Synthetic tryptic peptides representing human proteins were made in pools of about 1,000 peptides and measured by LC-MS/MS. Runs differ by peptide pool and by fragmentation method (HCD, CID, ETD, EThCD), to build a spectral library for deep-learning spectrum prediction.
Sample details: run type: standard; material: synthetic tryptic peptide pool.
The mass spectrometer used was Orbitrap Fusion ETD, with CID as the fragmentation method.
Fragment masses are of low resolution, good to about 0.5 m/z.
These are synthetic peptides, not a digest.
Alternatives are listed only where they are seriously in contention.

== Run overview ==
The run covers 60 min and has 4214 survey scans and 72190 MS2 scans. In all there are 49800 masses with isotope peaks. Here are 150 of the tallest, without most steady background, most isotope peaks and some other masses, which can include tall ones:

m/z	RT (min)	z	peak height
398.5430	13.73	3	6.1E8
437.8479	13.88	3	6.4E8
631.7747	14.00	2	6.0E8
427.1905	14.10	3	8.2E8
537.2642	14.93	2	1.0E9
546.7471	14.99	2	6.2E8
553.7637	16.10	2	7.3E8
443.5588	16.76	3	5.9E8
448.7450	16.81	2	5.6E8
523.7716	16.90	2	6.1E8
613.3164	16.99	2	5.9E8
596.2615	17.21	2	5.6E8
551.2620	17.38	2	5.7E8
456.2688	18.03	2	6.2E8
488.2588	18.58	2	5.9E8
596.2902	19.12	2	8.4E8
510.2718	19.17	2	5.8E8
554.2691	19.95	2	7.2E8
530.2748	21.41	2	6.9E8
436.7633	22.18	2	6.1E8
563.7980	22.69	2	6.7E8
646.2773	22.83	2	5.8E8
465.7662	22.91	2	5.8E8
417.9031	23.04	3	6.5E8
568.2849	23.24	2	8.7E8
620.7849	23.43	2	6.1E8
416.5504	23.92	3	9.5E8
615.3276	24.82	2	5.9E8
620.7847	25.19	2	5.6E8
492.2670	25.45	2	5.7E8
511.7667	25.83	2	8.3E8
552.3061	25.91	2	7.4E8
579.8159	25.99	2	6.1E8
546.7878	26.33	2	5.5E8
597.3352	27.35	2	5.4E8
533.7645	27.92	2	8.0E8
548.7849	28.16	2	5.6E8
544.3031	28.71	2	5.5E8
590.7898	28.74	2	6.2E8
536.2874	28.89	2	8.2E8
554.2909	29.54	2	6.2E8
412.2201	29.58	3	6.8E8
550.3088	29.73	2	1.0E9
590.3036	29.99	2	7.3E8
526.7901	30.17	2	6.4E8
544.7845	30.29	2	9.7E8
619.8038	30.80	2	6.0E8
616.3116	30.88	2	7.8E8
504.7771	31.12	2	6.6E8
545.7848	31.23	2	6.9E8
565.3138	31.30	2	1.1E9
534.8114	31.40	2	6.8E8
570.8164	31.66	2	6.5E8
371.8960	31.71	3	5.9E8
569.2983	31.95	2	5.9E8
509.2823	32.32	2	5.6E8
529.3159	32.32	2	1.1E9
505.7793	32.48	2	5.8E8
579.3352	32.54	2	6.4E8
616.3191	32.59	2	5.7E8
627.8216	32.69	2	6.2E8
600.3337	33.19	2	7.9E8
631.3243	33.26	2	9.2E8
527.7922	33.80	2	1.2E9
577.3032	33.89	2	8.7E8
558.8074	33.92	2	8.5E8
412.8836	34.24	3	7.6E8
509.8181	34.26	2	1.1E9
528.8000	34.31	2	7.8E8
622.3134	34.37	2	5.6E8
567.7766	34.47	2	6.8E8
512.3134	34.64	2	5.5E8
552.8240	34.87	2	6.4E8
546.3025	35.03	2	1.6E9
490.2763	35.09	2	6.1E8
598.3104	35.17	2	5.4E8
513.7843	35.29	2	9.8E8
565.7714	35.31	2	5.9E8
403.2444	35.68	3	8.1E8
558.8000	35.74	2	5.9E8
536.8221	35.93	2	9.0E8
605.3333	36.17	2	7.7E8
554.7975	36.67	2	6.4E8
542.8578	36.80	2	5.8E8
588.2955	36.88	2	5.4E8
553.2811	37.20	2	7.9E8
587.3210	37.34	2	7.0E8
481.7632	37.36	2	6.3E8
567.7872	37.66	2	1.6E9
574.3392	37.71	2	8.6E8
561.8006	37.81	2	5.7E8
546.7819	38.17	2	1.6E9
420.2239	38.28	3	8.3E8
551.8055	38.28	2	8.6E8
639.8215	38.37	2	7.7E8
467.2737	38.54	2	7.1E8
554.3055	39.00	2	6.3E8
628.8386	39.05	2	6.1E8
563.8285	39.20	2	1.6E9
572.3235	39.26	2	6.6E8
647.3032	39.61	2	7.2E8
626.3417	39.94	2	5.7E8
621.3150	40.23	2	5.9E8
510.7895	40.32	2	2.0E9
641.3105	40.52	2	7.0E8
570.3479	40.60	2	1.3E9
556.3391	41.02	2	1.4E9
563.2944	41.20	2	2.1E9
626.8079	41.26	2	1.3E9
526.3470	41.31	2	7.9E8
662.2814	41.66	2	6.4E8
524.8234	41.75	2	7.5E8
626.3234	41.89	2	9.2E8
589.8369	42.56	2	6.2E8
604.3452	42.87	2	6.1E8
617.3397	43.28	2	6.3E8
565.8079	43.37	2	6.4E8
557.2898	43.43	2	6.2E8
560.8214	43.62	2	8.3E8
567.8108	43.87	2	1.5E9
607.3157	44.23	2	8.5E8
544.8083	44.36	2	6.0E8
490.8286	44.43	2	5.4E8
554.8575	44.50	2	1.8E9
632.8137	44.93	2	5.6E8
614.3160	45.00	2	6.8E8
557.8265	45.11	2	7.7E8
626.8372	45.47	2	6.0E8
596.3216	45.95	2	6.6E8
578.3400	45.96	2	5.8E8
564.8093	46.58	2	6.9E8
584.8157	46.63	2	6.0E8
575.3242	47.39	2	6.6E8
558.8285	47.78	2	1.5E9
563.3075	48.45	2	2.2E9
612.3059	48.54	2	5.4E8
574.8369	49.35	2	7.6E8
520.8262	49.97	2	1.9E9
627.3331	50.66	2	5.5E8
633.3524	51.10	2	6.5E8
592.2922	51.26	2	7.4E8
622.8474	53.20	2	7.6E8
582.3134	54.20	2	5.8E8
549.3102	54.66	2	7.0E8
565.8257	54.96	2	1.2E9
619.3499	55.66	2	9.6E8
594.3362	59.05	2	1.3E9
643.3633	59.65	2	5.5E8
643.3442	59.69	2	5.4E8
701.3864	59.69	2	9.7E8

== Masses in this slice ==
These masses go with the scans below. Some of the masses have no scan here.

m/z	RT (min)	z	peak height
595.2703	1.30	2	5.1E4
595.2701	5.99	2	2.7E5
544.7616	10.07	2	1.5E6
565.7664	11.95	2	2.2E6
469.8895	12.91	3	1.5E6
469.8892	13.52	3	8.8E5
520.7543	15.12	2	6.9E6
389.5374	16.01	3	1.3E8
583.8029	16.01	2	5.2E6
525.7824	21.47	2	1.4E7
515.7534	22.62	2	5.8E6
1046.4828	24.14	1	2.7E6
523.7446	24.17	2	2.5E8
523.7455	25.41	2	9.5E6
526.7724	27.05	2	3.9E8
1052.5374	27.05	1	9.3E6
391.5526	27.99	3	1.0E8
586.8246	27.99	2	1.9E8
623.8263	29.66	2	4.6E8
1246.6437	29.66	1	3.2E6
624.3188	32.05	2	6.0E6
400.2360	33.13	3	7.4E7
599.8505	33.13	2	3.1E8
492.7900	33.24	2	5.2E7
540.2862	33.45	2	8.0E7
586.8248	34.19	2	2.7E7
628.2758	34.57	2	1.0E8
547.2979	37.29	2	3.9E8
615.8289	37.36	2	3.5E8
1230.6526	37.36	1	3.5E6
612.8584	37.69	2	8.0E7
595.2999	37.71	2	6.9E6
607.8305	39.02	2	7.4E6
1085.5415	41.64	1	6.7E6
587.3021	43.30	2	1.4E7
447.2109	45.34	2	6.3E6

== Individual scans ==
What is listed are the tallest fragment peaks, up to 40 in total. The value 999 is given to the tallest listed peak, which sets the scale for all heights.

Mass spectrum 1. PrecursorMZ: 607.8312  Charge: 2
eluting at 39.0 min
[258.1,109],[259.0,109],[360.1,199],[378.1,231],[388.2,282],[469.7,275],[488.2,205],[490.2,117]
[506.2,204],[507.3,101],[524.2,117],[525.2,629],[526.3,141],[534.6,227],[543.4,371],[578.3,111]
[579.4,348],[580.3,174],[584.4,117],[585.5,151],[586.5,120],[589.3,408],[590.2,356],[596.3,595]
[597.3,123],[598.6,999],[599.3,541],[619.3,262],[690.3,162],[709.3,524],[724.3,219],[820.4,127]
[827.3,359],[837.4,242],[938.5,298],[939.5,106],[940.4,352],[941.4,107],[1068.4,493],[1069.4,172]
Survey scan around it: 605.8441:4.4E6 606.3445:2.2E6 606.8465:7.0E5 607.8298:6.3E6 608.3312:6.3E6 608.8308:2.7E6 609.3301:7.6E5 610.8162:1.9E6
Peptide: [+42.0106]-SFTQLAHLQK
Conf.: 90%
Ion assignments: 598.6 parent-H2O^2, 525.2 y4, 596.3 y5, 709.3 y6, 1068.4 b9, 543.4 y9^2, 827.3 b7, 940.4 b8, 938.5 y8, 388.2 y3, 469.7 y8^2, 619.3 b5, 837.4 y7, 378.1 b3, 488.2 b4-H2O, 506.2 b4, 360.1 b3-H2O, 1069.4 b9 13C, 690.3 b6, 526.3 y4 13C, 820.4 y7-NH3, 597.3 y5 13C, 578.3 y5-H2O, 259.0 b2-H2O, 258.1 y2-NH3, 941.4 b8 13C, 939.5 y8 13C

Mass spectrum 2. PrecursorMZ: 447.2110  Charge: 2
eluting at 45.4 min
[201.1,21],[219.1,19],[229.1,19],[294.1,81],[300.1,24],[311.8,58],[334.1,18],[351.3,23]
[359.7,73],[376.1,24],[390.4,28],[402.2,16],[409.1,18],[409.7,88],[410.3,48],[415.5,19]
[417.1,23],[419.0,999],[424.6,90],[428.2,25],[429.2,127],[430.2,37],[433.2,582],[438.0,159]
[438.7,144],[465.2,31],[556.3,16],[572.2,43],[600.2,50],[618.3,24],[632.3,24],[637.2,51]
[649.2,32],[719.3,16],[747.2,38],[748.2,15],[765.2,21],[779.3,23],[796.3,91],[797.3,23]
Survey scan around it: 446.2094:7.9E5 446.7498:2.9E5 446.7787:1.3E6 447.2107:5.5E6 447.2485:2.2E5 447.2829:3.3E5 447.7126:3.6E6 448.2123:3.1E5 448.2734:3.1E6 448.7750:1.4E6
Peptide: no confident match

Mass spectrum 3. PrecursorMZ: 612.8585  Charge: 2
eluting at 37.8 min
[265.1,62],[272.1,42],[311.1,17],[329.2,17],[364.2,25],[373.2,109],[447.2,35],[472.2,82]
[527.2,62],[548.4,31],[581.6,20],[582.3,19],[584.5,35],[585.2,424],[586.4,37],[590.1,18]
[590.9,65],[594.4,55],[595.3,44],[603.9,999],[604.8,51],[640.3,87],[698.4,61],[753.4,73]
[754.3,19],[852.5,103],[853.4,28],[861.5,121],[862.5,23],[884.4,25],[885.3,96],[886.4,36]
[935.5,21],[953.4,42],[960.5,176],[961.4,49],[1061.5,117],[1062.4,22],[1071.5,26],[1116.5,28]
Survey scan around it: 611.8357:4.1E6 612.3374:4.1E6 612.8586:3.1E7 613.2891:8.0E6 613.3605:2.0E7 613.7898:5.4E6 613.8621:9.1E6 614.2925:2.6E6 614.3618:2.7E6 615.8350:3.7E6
Peptide: [+26.0157]-HTVYLLVTPR
Conf.: 85%
Could also be: other - 15%
Ion assignments: 603.9 parent-H2O^2, 585.2 y5, 960.5 y8, 861.5 y7, 1061.5 y9, 373.2 y3, 852.5 b7, 640.3 b5, 472.2 y4, 753.4 b6, 265.1 b2, 527.2 b4, 698.4 y6, 961.4 y8 13C, 953.4 b8, 272.1 y2, 586.4 y5 13C, 853.4 b7 13C, 364.2 b3, 862.5 y7 13C, 1062.4 y9 13C, 935.5 b8-H2O, 754.3 b6 13C

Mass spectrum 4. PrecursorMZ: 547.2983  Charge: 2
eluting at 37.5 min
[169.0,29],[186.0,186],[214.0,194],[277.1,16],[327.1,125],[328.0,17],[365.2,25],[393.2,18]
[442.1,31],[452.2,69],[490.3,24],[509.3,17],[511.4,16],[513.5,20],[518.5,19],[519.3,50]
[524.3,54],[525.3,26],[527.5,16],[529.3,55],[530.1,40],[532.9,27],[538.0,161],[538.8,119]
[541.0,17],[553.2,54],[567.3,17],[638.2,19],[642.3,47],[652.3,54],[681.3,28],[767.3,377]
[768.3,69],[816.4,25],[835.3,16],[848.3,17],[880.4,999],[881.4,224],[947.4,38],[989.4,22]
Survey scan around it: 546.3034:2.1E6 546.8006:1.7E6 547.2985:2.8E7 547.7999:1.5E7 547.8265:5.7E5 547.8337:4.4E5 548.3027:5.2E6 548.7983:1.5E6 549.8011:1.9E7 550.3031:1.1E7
Peptide: NVIDVTSFAK
Conf.: 99%
Ion assignments: 880.4 y8, 767.3 y7, 881.4 y8 13C, 214.0 b2, 186.0 a2, 538.0 parent-H2O^2, 327.1 b3, 452.2 y4, 768.3 y7 13C, 652.3 y6, 524.3 b5-NH3, 553.2 y5, 642.3 b6, 947.4 b9, 442.1 b4, 525.3 b5-NH3 13C, 365.2 y3, 490.3 y9^2

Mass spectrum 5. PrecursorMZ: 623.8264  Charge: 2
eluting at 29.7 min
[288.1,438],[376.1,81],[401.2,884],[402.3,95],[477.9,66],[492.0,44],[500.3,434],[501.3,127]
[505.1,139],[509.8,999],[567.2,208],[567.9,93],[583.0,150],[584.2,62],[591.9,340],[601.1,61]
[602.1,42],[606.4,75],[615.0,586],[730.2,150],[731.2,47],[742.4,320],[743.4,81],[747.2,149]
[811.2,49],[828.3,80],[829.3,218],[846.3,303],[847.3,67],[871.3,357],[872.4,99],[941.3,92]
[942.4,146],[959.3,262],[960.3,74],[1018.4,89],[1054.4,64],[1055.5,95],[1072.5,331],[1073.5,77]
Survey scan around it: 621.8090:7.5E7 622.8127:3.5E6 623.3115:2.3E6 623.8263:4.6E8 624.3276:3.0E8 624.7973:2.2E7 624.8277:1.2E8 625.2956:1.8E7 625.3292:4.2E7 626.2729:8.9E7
Peptide: LDM[+15.9949]ENQVLLR
Conf.: 99%
Ion assignments: 509.8 y8^2, 401.2 y3, 615.0 parent-H2O^2, 288.1 y2, 500.3 y4, 871.3 y7, 1072.5 b9, 742.4 y6, 846.3 b7, 959.3 b8, 829.3 b7-NH3, 567.2 y9^2, 730.2 b6-NH3, 747.2 b6, 942.4 b8-NH3, 505.1 b4, 501.3 y4 13C, 872.4 y7 13C, 402.3 y3 13C, 1055.5 b9-NH3, 941.3 b8-H2O, 1018.4 y8, 743.4 y6 13C, 376.1 b3, 828.3 b7-H2O, 1073.5 b9 13C, 960.3 b8 13C, 847.3 b7 13C, 1054.4 b9-H2O, 601.1 b5-H2O, 731.2 b6-NH3 13C

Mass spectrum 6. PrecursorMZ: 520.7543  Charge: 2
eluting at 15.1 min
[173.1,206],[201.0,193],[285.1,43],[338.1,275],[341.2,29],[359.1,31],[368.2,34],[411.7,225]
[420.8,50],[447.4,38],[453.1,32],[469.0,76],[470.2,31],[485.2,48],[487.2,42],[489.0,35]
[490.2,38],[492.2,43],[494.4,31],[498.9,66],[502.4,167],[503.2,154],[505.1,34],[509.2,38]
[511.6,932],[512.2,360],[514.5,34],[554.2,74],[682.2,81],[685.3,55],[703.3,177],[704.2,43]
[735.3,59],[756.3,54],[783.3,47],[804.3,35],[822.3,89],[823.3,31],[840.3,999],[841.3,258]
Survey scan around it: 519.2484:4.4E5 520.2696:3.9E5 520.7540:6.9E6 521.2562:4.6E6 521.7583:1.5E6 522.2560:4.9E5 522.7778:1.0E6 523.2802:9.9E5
Peptide: TVGTQTDYR
Conf.: 99%
Ion assignments: 840.3 y7, 511.6 parent-H2O^2, 338.1 y2, 841.3 y7 13C, 411.7 y7-H2O^2, 173.1 a2, 201.0 b2, 703.3 b7, 822.3 y7-H2O, 682.2 y5, 554.2 y4, 685.3 b7-H2O, 420.8 y7^2, 783.3 y6, 704.2 b7 13C, 487.2 b5, 453.1 y3, 359.1 b4, 341.2 b4-H2O

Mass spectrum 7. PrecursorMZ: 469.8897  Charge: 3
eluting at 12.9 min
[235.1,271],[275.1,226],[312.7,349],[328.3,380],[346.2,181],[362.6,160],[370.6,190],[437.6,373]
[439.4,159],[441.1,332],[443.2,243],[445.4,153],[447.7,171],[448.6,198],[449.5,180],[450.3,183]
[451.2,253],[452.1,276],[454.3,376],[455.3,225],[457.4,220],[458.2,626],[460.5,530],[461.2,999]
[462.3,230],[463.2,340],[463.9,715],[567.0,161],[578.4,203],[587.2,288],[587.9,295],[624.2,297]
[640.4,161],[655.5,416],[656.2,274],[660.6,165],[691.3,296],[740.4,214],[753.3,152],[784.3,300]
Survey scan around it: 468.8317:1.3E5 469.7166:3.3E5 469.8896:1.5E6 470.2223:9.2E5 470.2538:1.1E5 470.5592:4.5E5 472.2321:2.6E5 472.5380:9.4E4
Peptide: not identified

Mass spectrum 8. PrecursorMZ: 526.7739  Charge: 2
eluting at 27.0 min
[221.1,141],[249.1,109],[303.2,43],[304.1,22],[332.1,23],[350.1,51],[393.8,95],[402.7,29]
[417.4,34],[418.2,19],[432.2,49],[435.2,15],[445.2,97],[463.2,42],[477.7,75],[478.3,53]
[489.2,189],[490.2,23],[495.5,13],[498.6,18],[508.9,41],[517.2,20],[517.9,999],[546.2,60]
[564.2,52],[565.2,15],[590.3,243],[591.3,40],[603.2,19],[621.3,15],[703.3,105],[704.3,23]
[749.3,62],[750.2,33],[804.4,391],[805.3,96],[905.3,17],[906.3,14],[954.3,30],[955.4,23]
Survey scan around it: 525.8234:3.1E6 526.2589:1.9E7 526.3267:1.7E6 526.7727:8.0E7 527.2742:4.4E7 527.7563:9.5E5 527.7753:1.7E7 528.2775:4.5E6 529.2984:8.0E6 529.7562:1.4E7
Peptide: TFTITGGAER
Conf.: 99%
Ion assignments: 517.9 parent-H2O^2, 804.4 y8, 590.3 y6, 489.2 y5, 221.1 a2, 249.1 b2, 703.3 y7, 445.2 b4-H2O, 805.3 y8 13C, 393.8 y8-H2O^2, 749.3 b8, 546.2 b5-H2O, 564.2 b5, 350.1 b3, 432.2 y4, 463.2 b4, 591.3 y6 13C, 750.2 b8 13C, 402.7 y8^2, 704.3 y7 13C, 490.2 y5 13C, 332.1 b3-H2O, 304.1 y2, 603.2 b6-H2O, 621.3 b6, 565.2 b5 13C

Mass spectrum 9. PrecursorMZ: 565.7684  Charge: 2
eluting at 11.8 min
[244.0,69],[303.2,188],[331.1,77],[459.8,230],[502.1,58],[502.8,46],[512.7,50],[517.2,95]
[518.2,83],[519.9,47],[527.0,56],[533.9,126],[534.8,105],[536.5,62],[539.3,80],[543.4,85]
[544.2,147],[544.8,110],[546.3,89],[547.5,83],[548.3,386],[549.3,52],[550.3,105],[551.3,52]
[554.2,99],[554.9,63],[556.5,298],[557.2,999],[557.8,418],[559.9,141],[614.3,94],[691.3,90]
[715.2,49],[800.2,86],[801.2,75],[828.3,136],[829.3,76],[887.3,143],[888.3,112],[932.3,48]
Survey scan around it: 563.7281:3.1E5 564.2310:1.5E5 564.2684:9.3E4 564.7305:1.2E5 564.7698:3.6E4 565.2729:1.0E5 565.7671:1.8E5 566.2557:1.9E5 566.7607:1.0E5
Peptide: [+42.0106]-RC[+57.0215]SAPGESPK
Conf.: 80%
Could also be: other - 20%
Ion assignments: 557.2 parent-H2O^2, 887.3 b8, 517.2 b4 or y5, 614.3 y6, 800.2 b7, 244.0 y2, 932.3 y9

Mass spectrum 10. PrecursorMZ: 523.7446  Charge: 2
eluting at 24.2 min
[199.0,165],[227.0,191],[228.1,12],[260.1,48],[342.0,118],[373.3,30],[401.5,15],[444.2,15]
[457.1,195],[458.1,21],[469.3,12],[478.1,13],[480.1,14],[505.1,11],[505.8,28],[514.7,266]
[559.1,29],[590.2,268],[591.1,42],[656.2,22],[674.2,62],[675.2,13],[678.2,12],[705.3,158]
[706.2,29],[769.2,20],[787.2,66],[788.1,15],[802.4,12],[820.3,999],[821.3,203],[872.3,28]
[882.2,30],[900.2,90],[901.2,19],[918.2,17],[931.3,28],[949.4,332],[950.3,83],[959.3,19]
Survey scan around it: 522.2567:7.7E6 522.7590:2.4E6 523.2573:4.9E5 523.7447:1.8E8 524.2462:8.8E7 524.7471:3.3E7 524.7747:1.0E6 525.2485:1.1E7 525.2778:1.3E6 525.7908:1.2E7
Peptide: PEDDGC[+57.0215]LLK
Conf.: 99%
Ion assignments: 820.3 y7, 949.4 y8, 590.2 y5, 514.7 parent-H2O^2, 821.3 y7 13C, 457.1 b4, 227.0 b2, 199.0 a2, 705.3 y6, 342.0 b3, 900.2 b8, 950.3 y8 13C, 787.2 b7, 674.2 b6, 260.1 y2, 591.1 y5 13C, 882.2 b8-H2O, 373.3 y3, 706.2 y6 13C, 931.3 y8-H2O, 872.3 a8, 656.2 b6-H2O, 458.1 b4 13C, 769.2 b7-H2O, 901.2 b8 13C, 788.1 b7 13C, 675.2 b6 13C, 802.4 y7-H2O

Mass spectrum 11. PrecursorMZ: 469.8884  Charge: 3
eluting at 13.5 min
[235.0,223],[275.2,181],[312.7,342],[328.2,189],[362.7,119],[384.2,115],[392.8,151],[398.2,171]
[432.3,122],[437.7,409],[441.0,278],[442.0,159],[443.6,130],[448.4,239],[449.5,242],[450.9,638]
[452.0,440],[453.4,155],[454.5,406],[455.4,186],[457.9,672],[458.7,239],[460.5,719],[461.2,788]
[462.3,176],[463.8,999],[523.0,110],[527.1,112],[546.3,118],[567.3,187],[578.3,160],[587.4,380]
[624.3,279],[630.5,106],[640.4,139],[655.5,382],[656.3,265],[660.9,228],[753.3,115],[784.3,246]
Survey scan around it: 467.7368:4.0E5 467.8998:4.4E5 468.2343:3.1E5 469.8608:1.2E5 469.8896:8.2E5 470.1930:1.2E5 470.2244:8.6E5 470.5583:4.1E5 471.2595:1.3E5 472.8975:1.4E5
Peptide: no confident match

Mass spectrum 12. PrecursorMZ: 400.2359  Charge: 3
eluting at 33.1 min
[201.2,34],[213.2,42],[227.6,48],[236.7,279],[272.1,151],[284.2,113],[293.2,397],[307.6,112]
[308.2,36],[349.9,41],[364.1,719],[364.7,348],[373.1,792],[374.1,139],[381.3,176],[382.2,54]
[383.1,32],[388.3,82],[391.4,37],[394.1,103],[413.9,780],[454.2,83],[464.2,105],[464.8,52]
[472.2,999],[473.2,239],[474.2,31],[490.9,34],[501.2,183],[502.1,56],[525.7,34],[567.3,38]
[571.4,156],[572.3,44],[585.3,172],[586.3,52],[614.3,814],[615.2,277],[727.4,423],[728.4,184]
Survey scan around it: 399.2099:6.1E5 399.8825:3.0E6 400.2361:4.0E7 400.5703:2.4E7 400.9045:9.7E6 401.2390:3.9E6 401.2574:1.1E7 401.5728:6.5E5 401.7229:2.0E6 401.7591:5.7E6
Against scan 3, this peptide measures about 26.02 Da lighter. Shared peaks include that scan's y2, y3, y4 and y5. Moved by the same mass: that scan's b4 to 501.2, b5 to 614.3, b6 to 727.4.
Peptide: HTVYLLVTPR
Conf.: 99%
Ion assignments: 472.2 y4, 614.3 b5, 373.1 y3, 413.9 b7^2, 364.1 b6^2, 727.4 b6, 293.2 y5^2, 236.7 y4^2, 615.2 b5 13C, 473.2 y4 13C, 728.4 b6 13C, 501.2 b4, 585.3 y5, 272.1 y2, 374.1 y3 13C, 284.2 y5-H2O^2, 307.6 b5^2, 464.2 b8^2, 394.1 parent-H2O^3, 454.2 y4-H2O, 502.1 b4 13C, 586.3 y5 13C, 349.9 y6^2, 567.3 y5-H2O

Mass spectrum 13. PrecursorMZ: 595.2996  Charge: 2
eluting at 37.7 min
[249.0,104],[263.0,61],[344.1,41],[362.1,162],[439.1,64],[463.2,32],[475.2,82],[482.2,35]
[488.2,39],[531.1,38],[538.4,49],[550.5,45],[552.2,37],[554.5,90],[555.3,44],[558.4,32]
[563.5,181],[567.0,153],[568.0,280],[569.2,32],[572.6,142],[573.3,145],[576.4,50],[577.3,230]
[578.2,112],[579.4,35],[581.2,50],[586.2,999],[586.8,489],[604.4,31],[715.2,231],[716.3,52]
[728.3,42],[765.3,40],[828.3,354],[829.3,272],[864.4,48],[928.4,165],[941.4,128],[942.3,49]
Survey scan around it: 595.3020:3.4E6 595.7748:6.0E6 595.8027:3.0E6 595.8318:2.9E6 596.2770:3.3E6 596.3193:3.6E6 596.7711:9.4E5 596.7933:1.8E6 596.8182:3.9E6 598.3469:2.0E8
Peptide: M[+15.9949]TILFETYR
Conf.: 99%
Ion assignments: 586.2 parent-H2O^2, 828.3 y6, 715.2 y5, 362.1 b3, 941.4 y7, 249.0 b2, 475.2 b4, 439.1 y3, 716.3 y5 13C, 942.3 y7 13C, 344.1 b3-H2O, 604.4 b5-H2O

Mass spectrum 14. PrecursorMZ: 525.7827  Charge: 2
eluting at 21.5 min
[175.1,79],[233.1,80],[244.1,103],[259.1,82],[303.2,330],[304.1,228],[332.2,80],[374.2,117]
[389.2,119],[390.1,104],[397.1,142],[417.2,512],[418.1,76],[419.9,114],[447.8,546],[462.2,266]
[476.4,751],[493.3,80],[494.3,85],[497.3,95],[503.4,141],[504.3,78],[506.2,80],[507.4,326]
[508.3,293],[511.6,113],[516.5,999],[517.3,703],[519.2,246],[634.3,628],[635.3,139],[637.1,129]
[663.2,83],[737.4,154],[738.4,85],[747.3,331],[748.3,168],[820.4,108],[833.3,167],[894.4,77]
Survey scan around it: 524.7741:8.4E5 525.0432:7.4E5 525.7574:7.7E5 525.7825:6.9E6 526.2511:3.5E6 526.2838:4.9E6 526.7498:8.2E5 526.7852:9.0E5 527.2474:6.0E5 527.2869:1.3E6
Peptide: VGFIDSEKR
Conf.: 99%
Ion assignments: 516.5 parent-H2O^2, 476.4 y8^2, 634.3 y5, 447.8 y7^2, 417.2 b4, 747.3 y6, 303.2 y2, 519.2 y4, 304.1 b3, 635.3 y5 13C, 389.2 a4, 374.2 y6^2, 175.1 y1, 894.4 y7, 418.1 b4 13C

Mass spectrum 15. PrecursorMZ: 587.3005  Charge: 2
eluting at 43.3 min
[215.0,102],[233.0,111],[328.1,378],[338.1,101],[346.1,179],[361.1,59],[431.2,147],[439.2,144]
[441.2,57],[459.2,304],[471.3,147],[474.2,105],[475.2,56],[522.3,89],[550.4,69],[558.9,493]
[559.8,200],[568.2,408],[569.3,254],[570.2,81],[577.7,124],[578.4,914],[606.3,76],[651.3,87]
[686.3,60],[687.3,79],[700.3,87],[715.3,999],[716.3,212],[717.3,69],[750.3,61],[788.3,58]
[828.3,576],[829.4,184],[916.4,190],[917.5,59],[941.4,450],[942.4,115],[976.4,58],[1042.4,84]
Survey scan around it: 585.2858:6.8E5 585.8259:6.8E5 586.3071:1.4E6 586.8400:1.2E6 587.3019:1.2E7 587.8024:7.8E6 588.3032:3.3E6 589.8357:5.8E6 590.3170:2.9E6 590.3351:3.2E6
Against scan 13, this peptide measures about 16.00 Da lighter. Recurring here: scan 13's y3, y5, y6 and y7. Moved by the same mass: scan 13's b2 to 233.0, b3 to 346.1, b4 to 459.2.
Peptide: MTILFETYR
Conf.: 99%
Ion assignments: 715.3 y5, 578.4 parent-H2O^2, 828.3 y6, 941.4 y7, 568.2 y4, 328.1 b3-H2O, 459.2 b4, 716.3 y5 13C, 829.4 y6 13C, 346.1 b3, 471.3 y7^2, 431.2 a4, 439.2 y3, 942.4 y7 13C, 233.0 b2, 215.0 b2-H2O, 338.1 y2, 1042.4 y8, 606.3 b5, 441.2 b4-H2O

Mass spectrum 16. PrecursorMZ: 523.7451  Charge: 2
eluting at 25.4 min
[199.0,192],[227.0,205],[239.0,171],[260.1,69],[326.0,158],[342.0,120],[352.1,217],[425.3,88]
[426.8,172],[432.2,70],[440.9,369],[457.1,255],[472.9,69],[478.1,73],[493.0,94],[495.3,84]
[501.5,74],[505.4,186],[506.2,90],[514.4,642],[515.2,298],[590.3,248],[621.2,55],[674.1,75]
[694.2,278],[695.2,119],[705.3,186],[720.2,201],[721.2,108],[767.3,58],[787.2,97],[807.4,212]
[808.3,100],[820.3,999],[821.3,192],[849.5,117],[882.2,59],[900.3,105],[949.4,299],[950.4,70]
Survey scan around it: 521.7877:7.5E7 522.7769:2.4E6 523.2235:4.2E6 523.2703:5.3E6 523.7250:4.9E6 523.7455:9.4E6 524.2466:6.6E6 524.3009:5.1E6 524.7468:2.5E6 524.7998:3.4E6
Same precursor as scan 10. The peaks in common include that scan's b6, b7, b8, y2, y5, y6, y7 and y8.
Peptide: PEDDGC[+57.0215]LLK
Conf.: 99%
Ion assignments: 820.3 y7, 514.4 parent-H2O^2, 949.4 y8, 457.1 b4, 590.3 y5, 227.0 b2, 821.3 y7 13C, 199.0 a2, 705.3 y6, 342.0 b3, 900.3 b8, 787.2 b7, 674.1 b6, 950.4 y8 13C, 260.1 y2, 882.2 b8-H2O

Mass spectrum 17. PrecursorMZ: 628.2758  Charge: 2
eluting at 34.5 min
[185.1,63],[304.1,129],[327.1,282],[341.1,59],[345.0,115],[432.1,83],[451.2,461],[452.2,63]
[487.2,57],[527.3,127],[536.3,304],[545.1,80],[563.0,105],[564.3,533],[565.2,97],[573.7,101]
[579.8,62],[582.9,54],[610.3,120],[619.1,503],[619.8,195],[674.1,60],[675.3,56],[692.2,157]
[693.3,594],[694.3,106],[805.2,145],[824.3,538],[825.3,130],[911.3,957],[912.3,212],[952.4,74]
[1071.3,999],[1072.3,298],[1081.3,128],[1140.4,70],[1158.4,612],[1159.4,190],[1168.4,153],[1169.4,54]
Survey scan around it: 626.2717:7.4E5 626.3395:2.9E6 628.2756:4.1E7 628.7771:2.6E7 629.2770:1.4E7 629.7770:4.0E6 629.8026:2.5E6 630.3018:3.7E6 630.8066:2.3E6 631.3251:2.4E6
Peptide: PSC[+57.0215]SMELFER
Conf.: 99%
Ion assignments: 1071.3 y8, 911.3 y7, 1158.4 y9, 693.3 y5, 824.3 y6, 564.3 y4, 619.1 parent-H2O^2, 451.2 y3, 536.3 y8^2, 1072.3 y8 13C, 327.1 b3-H2O, 912.3 y7 13C, 1159.4 y9 13C, 692.2 b6, 805.2 b7, 825.3 y6 13C, 304.1 y2, 1081.3 b9, 527.3 y8-H2O^2, 345.0 b3, 694.3 y5 13C, 563.0 b5, 565.2 y4 13C, 432.1 b4, 545.1 b5-H2O, 952.4 b8, 1140.4 y9-H2O, 185.1 b2, 452.2 y3 13C, 579.8 y9^2, 674.1 b6-H2O

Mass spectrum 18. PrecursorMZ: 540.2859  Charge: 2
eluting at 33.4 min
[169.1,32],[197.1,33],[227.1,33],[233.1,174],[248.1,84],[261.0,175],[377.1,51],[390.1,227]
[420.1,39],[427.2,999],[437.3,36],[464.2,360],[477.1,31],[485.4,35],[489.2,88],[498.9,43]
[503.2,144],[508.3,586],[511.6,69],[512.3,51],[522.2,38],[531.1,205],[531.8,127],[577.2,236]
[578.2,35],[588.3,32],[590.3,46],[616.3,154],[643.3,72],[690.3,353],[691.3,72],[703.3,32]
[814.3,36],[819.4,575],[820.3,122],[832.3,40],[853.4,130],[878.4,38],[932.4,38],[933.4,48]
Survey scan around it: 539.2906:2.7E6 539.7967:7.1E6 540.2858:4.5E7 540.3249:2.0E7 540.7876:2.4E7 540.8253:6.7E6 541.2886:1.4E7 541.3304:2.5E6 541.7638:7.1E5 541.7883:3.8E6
Peptide: [+42.0106]-ALAEYLETK
Conf.: 90%
Ion assignments: 427.2 b4 or y7^2, 531.1 parent-H2O^2, 853.4 y7, 248.1 y2, 377.1 y3, 933.4 b8, 590.3 b5, 832.3 b7, 814.3 b7-H2O, 227.1 b2, 703.3 b6

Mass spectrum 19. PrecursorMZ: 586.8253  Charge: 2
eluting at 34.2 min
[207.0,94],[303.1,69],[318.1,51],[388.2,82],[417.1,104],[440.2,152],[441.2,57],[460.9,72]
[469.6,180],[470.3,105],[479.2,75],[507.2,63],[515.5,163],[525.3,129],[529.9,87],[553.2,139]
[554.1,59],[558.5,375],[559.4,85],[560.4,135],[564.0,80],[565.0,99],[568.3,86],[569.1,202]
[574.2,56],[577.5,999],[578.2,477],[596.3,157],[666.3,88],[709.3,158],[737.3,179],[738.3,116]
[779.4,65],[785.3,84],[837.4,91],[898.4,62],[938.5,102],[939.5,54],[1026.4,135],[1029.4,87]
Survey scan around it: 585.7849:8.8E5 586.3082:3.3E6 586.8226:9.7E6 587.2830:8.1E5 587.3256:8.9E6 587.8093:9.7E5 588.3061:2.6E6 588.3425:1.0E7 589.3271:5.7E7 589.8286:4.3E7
Against scan 1, the neutral mass is about 42.01 Da lighter. Shared peaks include scan 1's y3, y4, y5, y6, y7 and y8. Shifted by that mass: scan 1's b7 to 785.3, b8 to 898.4, b9 to 1026.4.
Peptide: SFTQLAHLQK
Conf.: 99%
Ion assignments: 577.5 parent-H2O^2, 709.3 y6, 596.3 y5, 1026.4 b9, 525.3 y4, 938.5 y8, 207.0 a2, 837.4 y7, 785.3 b7, 388.2 y3, 460.9 y8-H2O^2, 507.2 y4-H2O, 898.4 b8, 939.5 y8 13C, 318.1 b3-H2O

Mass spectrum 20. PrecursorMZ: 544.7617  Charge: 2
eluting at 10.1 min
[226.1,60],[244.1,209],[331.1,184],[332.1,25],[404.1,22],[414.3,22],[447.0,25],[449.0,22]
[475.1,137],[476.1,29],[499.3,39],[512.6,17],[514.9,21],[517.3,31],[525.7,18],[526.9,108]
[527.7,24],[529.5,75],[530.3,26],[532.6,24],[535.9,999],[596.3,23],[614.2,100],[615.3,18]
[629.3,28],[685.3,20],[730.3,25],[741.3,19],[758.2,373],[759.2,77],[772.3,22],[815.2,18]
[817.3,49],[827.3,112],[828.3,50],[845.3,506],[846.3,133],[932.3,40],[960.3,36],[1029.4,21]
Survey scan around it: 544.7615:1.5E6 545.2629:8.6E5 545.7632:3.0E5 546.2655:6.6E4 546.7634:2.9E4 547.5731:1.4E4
Peptide: RC[+57.0215]SAPGESPK
Conf.: 99%
Ion assignments: 535.9 parent-H2O^2, 845.3 b8, 758.2 b7, 244.1 y2, 331.1 y3, 475.1 b4, 846.3 b8 13C, 827.3 b8-H2O, 614.2 y6, 759.2 b7 13C, 226.1 y2-H2O, 817.3 a8, 932.3 y9, 499.3 y5-H2O, 517.3 y5, 476.1 b4 13C, 629.3 b6, 730.3 a7, 596.3 y6-H2O, 404.1 b3, 772.3 y8, 685.3 y7, 741.3 b7-NH3, 615.3 y6 13C

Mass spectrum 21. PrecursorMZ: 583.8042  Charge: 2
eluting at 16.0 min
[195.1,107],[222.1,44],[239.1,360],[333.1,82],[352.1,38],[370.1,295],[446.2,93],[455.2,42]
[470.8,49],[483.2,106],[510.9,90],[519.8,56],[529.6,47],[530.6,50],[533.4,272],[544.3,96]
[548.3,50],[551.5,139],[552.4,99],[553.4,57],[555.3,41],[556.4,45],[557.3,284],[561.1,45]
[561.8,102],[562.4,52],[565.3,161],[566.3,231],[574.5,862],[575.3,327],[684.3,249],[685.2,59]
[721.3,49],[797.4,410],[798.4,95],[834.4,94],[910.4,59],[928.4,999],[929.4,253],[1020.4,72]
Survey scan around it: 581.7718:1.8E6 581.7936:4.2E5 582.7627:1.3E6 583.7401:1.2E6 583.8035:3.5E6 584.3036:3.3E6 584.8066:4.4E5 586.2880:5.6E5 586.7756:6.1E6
Peptide: THMITHIGEK
Conf.: 99%
Ion assignments: 928.4 y8, 574.5 parent-H2O^2, 797.4 y7, 239.1 b2, 370.1 b3, 533.4 y9^2, 929.4 y8 13C, 684.3 y6, 566.3 b5-H2O or y5-NH3, 565.3 y5-H2O, 483.2 b4, 798.4 y7 13C, 834.4 b7, 446.2 y4, 510.9 b9^2, 333.1 y3, 1020.4 b9, 910.4 y8-H2O, 685.2 y6 13C, 721.3 b6, 222.1 b2-NH3, 455.2 a4, 352.1 b3-H2O

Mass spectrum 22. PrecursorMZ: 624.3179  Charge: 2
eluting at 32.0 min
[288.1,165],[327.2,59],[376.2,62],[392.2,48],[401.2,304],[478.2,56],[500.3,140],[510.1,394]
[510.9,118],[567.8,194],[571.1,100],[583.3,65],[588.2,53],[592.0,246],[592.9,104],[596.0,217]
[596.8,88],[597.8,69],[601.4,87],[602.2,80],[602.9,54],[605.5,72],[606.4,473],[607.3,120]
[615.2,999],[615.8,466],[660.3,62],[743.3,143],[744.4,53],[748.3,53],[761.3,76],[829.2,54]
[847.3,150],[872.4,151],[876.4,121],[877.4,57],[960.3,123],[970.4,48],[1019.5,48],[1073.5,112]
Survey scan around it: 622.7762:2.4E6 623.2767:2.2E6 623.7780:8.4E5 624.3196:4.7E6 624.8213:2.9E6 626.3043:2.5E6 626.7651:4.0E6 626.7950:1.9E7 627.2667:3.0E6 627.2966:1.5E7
Compared with scan 5, the neutral mass is about 0.98 Da heavier. Recurring here: that scan's b3, y2, y3, y4 and y8^2.
Peptide: LDM[+15.9949]EN[+0.9840]QVLLR
Conf.: 60%
Could also be: LDM[+15.9949]ENQ[+0.9840]VLLR - 40%
Localization is not certain.
Ion assignments for the leading candidate: 615.2 parent-H2O^2, 510.1 y8^2, 401.2 y3, 567.8 y9^2, 288.1 y2, 872.4 y7, 847.3 b7, 743.3 y6, 500.3 y4, 960.3 b8, 1073.5 b9, 376.2 b3, 829.2 b7-H2O, 748.3 b6, 744.4 y6 13C, 1019.5 y8

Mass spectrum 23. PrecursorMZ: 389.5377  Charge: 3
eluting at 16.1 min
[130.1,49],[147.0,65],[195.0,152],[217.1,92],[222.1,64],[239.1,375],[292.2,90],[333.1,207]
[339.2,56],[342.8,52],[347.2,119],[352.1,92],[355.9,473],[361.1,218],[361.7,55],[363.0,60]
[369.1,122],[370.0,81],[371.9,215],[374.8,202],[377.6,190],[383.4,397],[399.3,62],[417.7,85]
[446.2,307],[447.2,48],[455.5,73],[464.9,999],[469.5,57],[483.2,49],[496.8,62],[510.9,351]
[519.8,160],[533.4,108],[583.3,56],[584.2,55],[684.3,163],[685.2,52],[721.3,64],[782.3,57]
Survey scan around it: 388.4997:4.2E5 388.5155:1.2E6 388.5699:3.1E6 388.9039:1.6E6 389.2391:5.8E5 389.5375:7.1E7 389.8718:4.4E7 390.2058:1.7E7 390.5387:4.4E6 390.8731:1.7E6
Same neutral mass as scan 21, at another charge and at about the same time. Recurring here: scan 21's b2, b4, b6, b9^2, y3, y4, y6 and y9^2.
Peptide: THMITHIGEK
Conf.: 99%
Ion assignments: 464.9 y8^2, 355.9 y9^3, 383.4 parent-H2O^3, 239.1 b2, 510.9 b9^2, 446.2 y4, 361.1 b6^2, 333.1 y3, 684.3 y6, 195.0 y5^3, 533.4 y9^2, 352.1 b6-H2O^2 or b3-H2O, 292.2 y5^2, 417.7 b7^2, 147.0 y1, 721.3 b6, 399.3 y7^2, 583.3 y5, 685.2 y6 13C, 342.8 y6^2, 130.1 y1-NH3, 483.2 b4, 447.2 y4 13C

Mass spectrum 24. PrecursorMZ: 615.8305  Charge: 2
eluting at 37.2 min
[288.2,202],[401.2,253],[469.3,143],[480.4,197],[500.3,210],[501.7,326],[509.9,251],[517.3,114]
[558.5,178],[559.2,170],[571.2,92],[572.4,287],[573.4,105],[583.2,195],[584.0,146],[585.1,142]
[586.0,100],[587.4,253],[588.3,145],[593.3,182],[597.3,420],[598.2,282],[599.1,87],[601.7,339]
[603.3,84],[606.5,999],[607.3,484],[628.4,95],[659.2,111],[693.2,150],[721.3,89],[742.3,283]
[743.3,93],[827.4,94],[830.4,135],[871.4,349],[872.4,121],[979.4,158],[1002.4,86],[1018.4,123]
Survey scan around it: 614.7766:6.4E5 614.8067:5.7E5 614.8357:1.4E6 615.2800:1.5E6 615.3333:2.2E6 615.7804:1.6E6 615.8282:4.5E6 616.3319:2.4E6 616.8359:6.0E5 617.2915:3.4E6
Against scan 5, the neutral mass is about 15.99 Da lighter. The peaks in common include scan 5's y2, y3, y4, y6 and y7. Moved by the same mass, divided by the ion's charge: scan 5's b7 to 830.4, y8 to 1002.4, y8^2 to 501.7, y9^2 to 559.2.
Peptide: LDMENQVLLR
Conf.: 99%
Ion assignments: 606.5 parent-H2O^2, 871.4 y7, 501.7 y8^2, 742.3 y6, 401.2 y3, 500.3 y4, 288.2 y2, 559.2 y9^2, 830.4 b7, 872.4 y7 13C, 628.4 y5, 743.3 y6 13C, 1002.4 y8, 603.3 b5

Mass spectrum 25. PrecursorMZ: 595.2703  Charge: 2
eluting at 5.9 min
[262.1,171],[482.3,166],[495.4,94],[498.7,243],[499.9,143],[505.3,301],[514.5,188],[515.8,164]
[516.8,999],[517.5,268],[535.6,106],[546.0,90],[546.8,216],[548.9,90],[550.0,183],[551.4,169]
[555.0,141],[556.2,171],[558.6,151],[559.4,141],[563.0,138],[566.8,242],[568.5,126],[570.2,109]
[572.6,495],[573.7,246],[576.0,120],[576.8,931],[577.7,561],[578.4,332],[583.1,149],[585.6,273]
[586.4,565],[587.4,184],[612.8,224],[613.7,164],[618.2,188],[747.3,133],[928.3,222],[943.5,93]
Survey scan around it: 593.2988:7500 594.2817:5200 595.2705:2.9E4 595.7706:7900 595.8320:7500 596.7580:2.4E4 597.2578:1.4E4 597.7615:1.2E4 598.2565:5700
Peptide: PSEEELQDSR
Conf.: 98%
Ion assignments: 586.4 parent-H2O^2, 505.3 y4, 928.3 b8, 546.8 y9^2, 618.2 y5, 262.1 y2, 747.3 y6

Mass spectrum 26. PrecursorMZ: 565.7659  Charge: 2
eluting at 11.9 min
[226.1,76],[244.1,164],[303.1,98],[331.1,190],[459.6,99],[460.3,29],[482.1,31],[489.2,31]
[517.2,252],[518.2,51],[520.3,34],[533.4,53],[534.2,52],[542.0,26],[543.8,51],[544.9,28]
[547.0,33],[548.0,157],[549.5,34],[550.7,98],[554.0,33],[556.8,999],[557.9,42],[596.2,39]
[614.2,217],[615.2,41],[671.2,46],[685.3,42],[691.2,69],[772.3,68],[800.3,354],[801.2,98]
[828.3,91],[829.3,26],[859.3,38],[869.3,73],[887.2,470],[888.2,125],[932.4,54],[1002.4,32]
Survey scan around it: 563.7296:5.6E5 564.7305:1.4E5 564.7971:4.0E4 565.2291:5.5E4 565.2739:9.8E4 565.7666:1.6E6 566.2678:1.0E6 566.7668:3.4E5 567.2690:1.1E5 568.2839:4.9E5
Compared with scan 20, this peptide measures about 42.01 Da heavier. Shared peaks include scan 20's y2, y7 and y9. Moved by the same mass: that scan's b6 to 671.2, b7 to 800.3, b8 to 887.2.
Peptide: [+42.0106]-RC[+57.0215]SAPGESPK
Conf.: 90%
Ion assignments: 556.8 parent-H2O^2, 887.2 b8, 800.3 b7, 517.2 b4 or y5, 614.2 y6 or b5, 331.1 y3 or a2, 244.1 y2, 888.2 b8 13C, 801.2 b7 13C, 226.1 y2-H2O, 869.3 b8-H2O, 932.4 y9, 671.2 b6, 685.3 y7, 859.3 a8, 489.2 a4, 460.3 y4

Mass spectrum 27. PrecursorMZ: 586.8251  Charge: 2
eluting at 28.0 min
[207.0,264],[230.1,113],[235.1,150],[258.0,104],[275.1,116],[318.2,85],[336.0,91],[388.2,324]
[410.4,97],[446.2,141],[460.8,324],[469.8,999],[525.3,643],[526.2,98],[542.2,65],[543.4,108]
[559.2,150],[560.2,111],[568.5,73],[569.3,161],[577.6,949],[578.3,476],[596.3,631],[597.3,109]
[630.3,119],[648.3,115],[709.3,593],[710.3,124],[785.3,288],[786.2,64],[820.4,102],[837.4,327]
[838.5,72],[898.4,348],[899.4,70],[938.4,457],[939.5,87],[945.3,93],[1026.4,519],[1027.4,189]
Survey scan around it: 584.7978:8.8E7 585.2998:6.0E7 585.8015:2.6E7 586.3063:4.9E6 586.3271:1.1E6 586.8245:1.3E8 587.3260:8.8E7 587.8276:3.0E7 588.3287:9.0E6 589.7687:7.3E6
The same precursor as scan 19, but 6 min earlier. Shared peaks include scan 19's b8, b9, y3, y4, y5, y6, y7 and y8.
Peptide: SFTQLAHLQK
Conf.: 99%
Ion assignments: 469.8 y8^2, 577.6 parent-H2O^2, 525.3 y4, 596.3 y5, 709.3 y6, 1026.4 b9, 938.4 y8, 898.4 b8, 837.4 y7, 388.2 y3, 785.3 b7, 207.0 a2, 1027.4 b9 13C, 559.2 b5-H2O, 235.1 b2, 446.2 b4-H2O, 710.3 y6 13C, 630.3 b6-H2O, 275.1 y2, 648.3 b6, 597.3 y5 13C, 543.4 y9^2, 258.0 y2-NH3, 820.4 y7-NH3, 526.2 y4 13C, 336.0 b3, 939.5 y8 13C, 318.2 b3-H2O, 838.5 y7 13C, 899.4 b8 13C, 786.2 b7 13C

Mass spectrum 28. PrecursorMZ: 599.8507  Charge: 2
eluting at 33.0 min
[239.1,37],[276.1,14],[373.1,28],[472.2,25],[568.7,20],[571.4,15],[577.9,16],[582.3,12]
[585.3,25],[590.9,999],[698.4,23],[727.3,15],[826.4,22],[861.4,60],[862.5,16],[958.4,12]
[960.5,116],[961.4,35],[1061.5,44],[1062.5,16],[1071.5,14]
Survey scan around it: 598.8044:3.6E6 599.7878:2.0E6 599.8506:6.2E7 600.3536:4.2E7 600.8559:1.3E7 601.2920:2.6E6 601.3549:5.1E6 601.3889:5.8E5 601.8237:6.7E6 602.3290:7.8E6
The same neutral mass as scan 12, in a different charge state and at about the same time. Recurring here: that scan's b6, y3, y4 and y5.
Peptide: HTVYLLVTPR
Conf.: 99%
Ion assignments: 590.9 parent-H2O^2, 960.5 y8, 861.4 y7, 1061.5 y9, 239.1 b2, 961.4 y8 13C, 373.1 y3, 585.3 y5, 472.2 y4, 698.4 y6, 826.4 b7, 1062.5 y9 13C, 862.5 y7 13C, 727.3 b6

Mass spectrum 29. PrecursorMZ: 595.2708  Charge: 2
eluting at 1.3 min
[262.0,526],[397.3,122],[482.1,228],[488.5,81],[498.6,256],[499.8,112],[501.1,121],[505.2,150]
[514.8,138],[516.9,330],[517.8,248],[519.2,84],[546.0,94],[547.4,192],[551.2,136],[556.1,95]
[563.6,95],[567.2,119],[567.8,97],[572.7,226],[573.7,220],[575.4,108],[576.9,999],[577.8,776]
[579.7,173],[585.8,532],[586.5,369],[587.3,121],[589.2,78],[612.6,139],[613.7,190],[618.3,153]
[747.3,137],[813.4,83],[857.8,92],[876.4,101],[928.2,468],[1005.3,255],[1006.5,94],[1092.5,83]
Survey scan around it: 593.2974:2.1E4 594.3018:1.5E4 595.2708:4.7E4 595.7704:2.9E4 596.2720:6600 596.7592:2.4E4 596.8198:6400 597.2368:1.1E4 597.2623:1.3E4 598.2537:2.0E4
Same precursor as scan 25, but 5 min earlier. Shared peaks include scan 25's b8, y2, y4, y5 and y6.
Peptide: PSEEELQDSR
Conf.: 99%
Ion assignments: 585.8 parent-H2O^2, 262.0 y2, 928.2 b8, 1005.3 y8, 618.3 y5, 505.2 y4, 747.3 y6, 876.4 y7, 1006.5 y8 13C, 813.4 b7, 1092.5 y9

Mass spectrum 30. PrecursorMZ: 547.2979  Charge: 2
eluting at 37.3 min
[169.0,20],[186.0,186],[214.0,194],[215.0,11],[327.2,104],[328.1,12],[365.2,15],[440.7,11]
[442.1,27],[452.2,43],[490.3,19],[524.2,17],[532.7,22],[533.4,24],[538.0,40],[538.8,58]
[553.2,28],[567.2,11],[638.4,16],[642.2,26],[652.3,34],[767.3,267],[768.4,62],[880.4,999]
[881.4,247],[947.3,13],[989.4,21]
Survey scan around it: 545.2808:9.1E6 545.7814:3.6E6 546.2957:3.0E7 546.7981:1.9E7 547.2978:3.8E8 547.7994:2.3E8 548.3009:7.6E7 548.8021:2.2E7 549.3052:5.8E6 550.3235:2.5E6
The same precursor as scan 4 and at about the same time. The peaks in common include that scan's b6, b9, y3, y4, y5, y6, y7 and y8.
Peptide: NVIDVTSFAK
Conf.: 99%
Ion assignments: 880.4 y8, 767.3 y7, 881.4 y8 13C, 214.0 b2, 186.0 a2, 327.2 b3, 768.4 y7 13C, 452.2 y4, 652.3 y6, 553.2 y5, 442.1 b4, 642.2 b6, 524.2 b5-NH3, 365.2 y3, 947.3 b9

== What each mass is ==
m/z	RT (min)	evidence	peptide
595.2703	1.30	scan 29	PSEEELQDSR
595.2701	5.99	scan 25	PSEEELQDSR
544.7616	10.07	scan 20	RC[+57.0215]SAPGESPK
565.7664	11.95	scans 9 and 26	[+42.0106]-RC[+57.0215]SAPGESPK
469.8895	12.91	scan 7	no label
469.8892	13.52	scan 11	no label
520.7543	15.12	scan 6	TVGTQTDYR
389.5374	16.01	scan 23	THMITHIGEK
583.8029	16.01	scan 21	THMITHIGEK
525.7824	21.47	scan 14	VGFIDSEKR
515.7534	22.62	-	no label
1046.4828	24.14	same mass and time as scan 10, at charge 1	PEDDGC[+57.0215]LLK
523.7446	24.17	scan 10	PEDDGC[+57.0215]LLK
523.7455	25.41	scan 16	PEDDGC[+57.0215]LLK
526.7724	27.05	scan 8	TFTITGGAER
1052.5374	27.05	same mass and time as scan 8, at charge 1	TFTITGGAER
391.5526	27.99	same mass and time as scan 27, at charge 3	SFTQLAHLQK
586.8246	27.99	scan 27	SFTQLAHLQK
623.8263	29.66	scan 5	LDM[+15.9949]ENQVLLR
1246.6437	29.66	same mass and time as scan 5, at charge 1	LDM[+15.9949]ENQVLLR
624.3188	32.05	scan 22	LDM[+15.9949]EN[+0.9840]QVLLR (site uncertain)
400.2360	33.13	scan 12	HTVYLLVTPR
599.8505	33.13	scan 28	HTVYLLVTPR
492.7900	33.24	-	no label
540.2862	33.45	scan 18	[+42.0106]-ALAEYLETK
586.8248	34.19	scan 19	SFTQLAHLQK
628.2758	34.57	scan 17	PSC[+57.0215]SMELFER
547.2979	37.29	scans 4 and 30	NVIDVTSFAK
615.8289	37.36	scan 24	LDMENQVLLR
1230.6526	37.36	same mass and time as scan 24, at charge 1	LDMENQVLLR
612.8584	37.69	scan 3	[+26.0157]-HTVYLLVTPR
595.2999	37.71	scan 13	M[+15.9949]TILFETYR
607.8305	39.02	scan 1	[+42.0106]-SFTQLAHLQK
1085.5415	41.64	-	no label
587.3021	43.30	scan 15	MTILFETYR
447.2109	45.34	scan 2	no label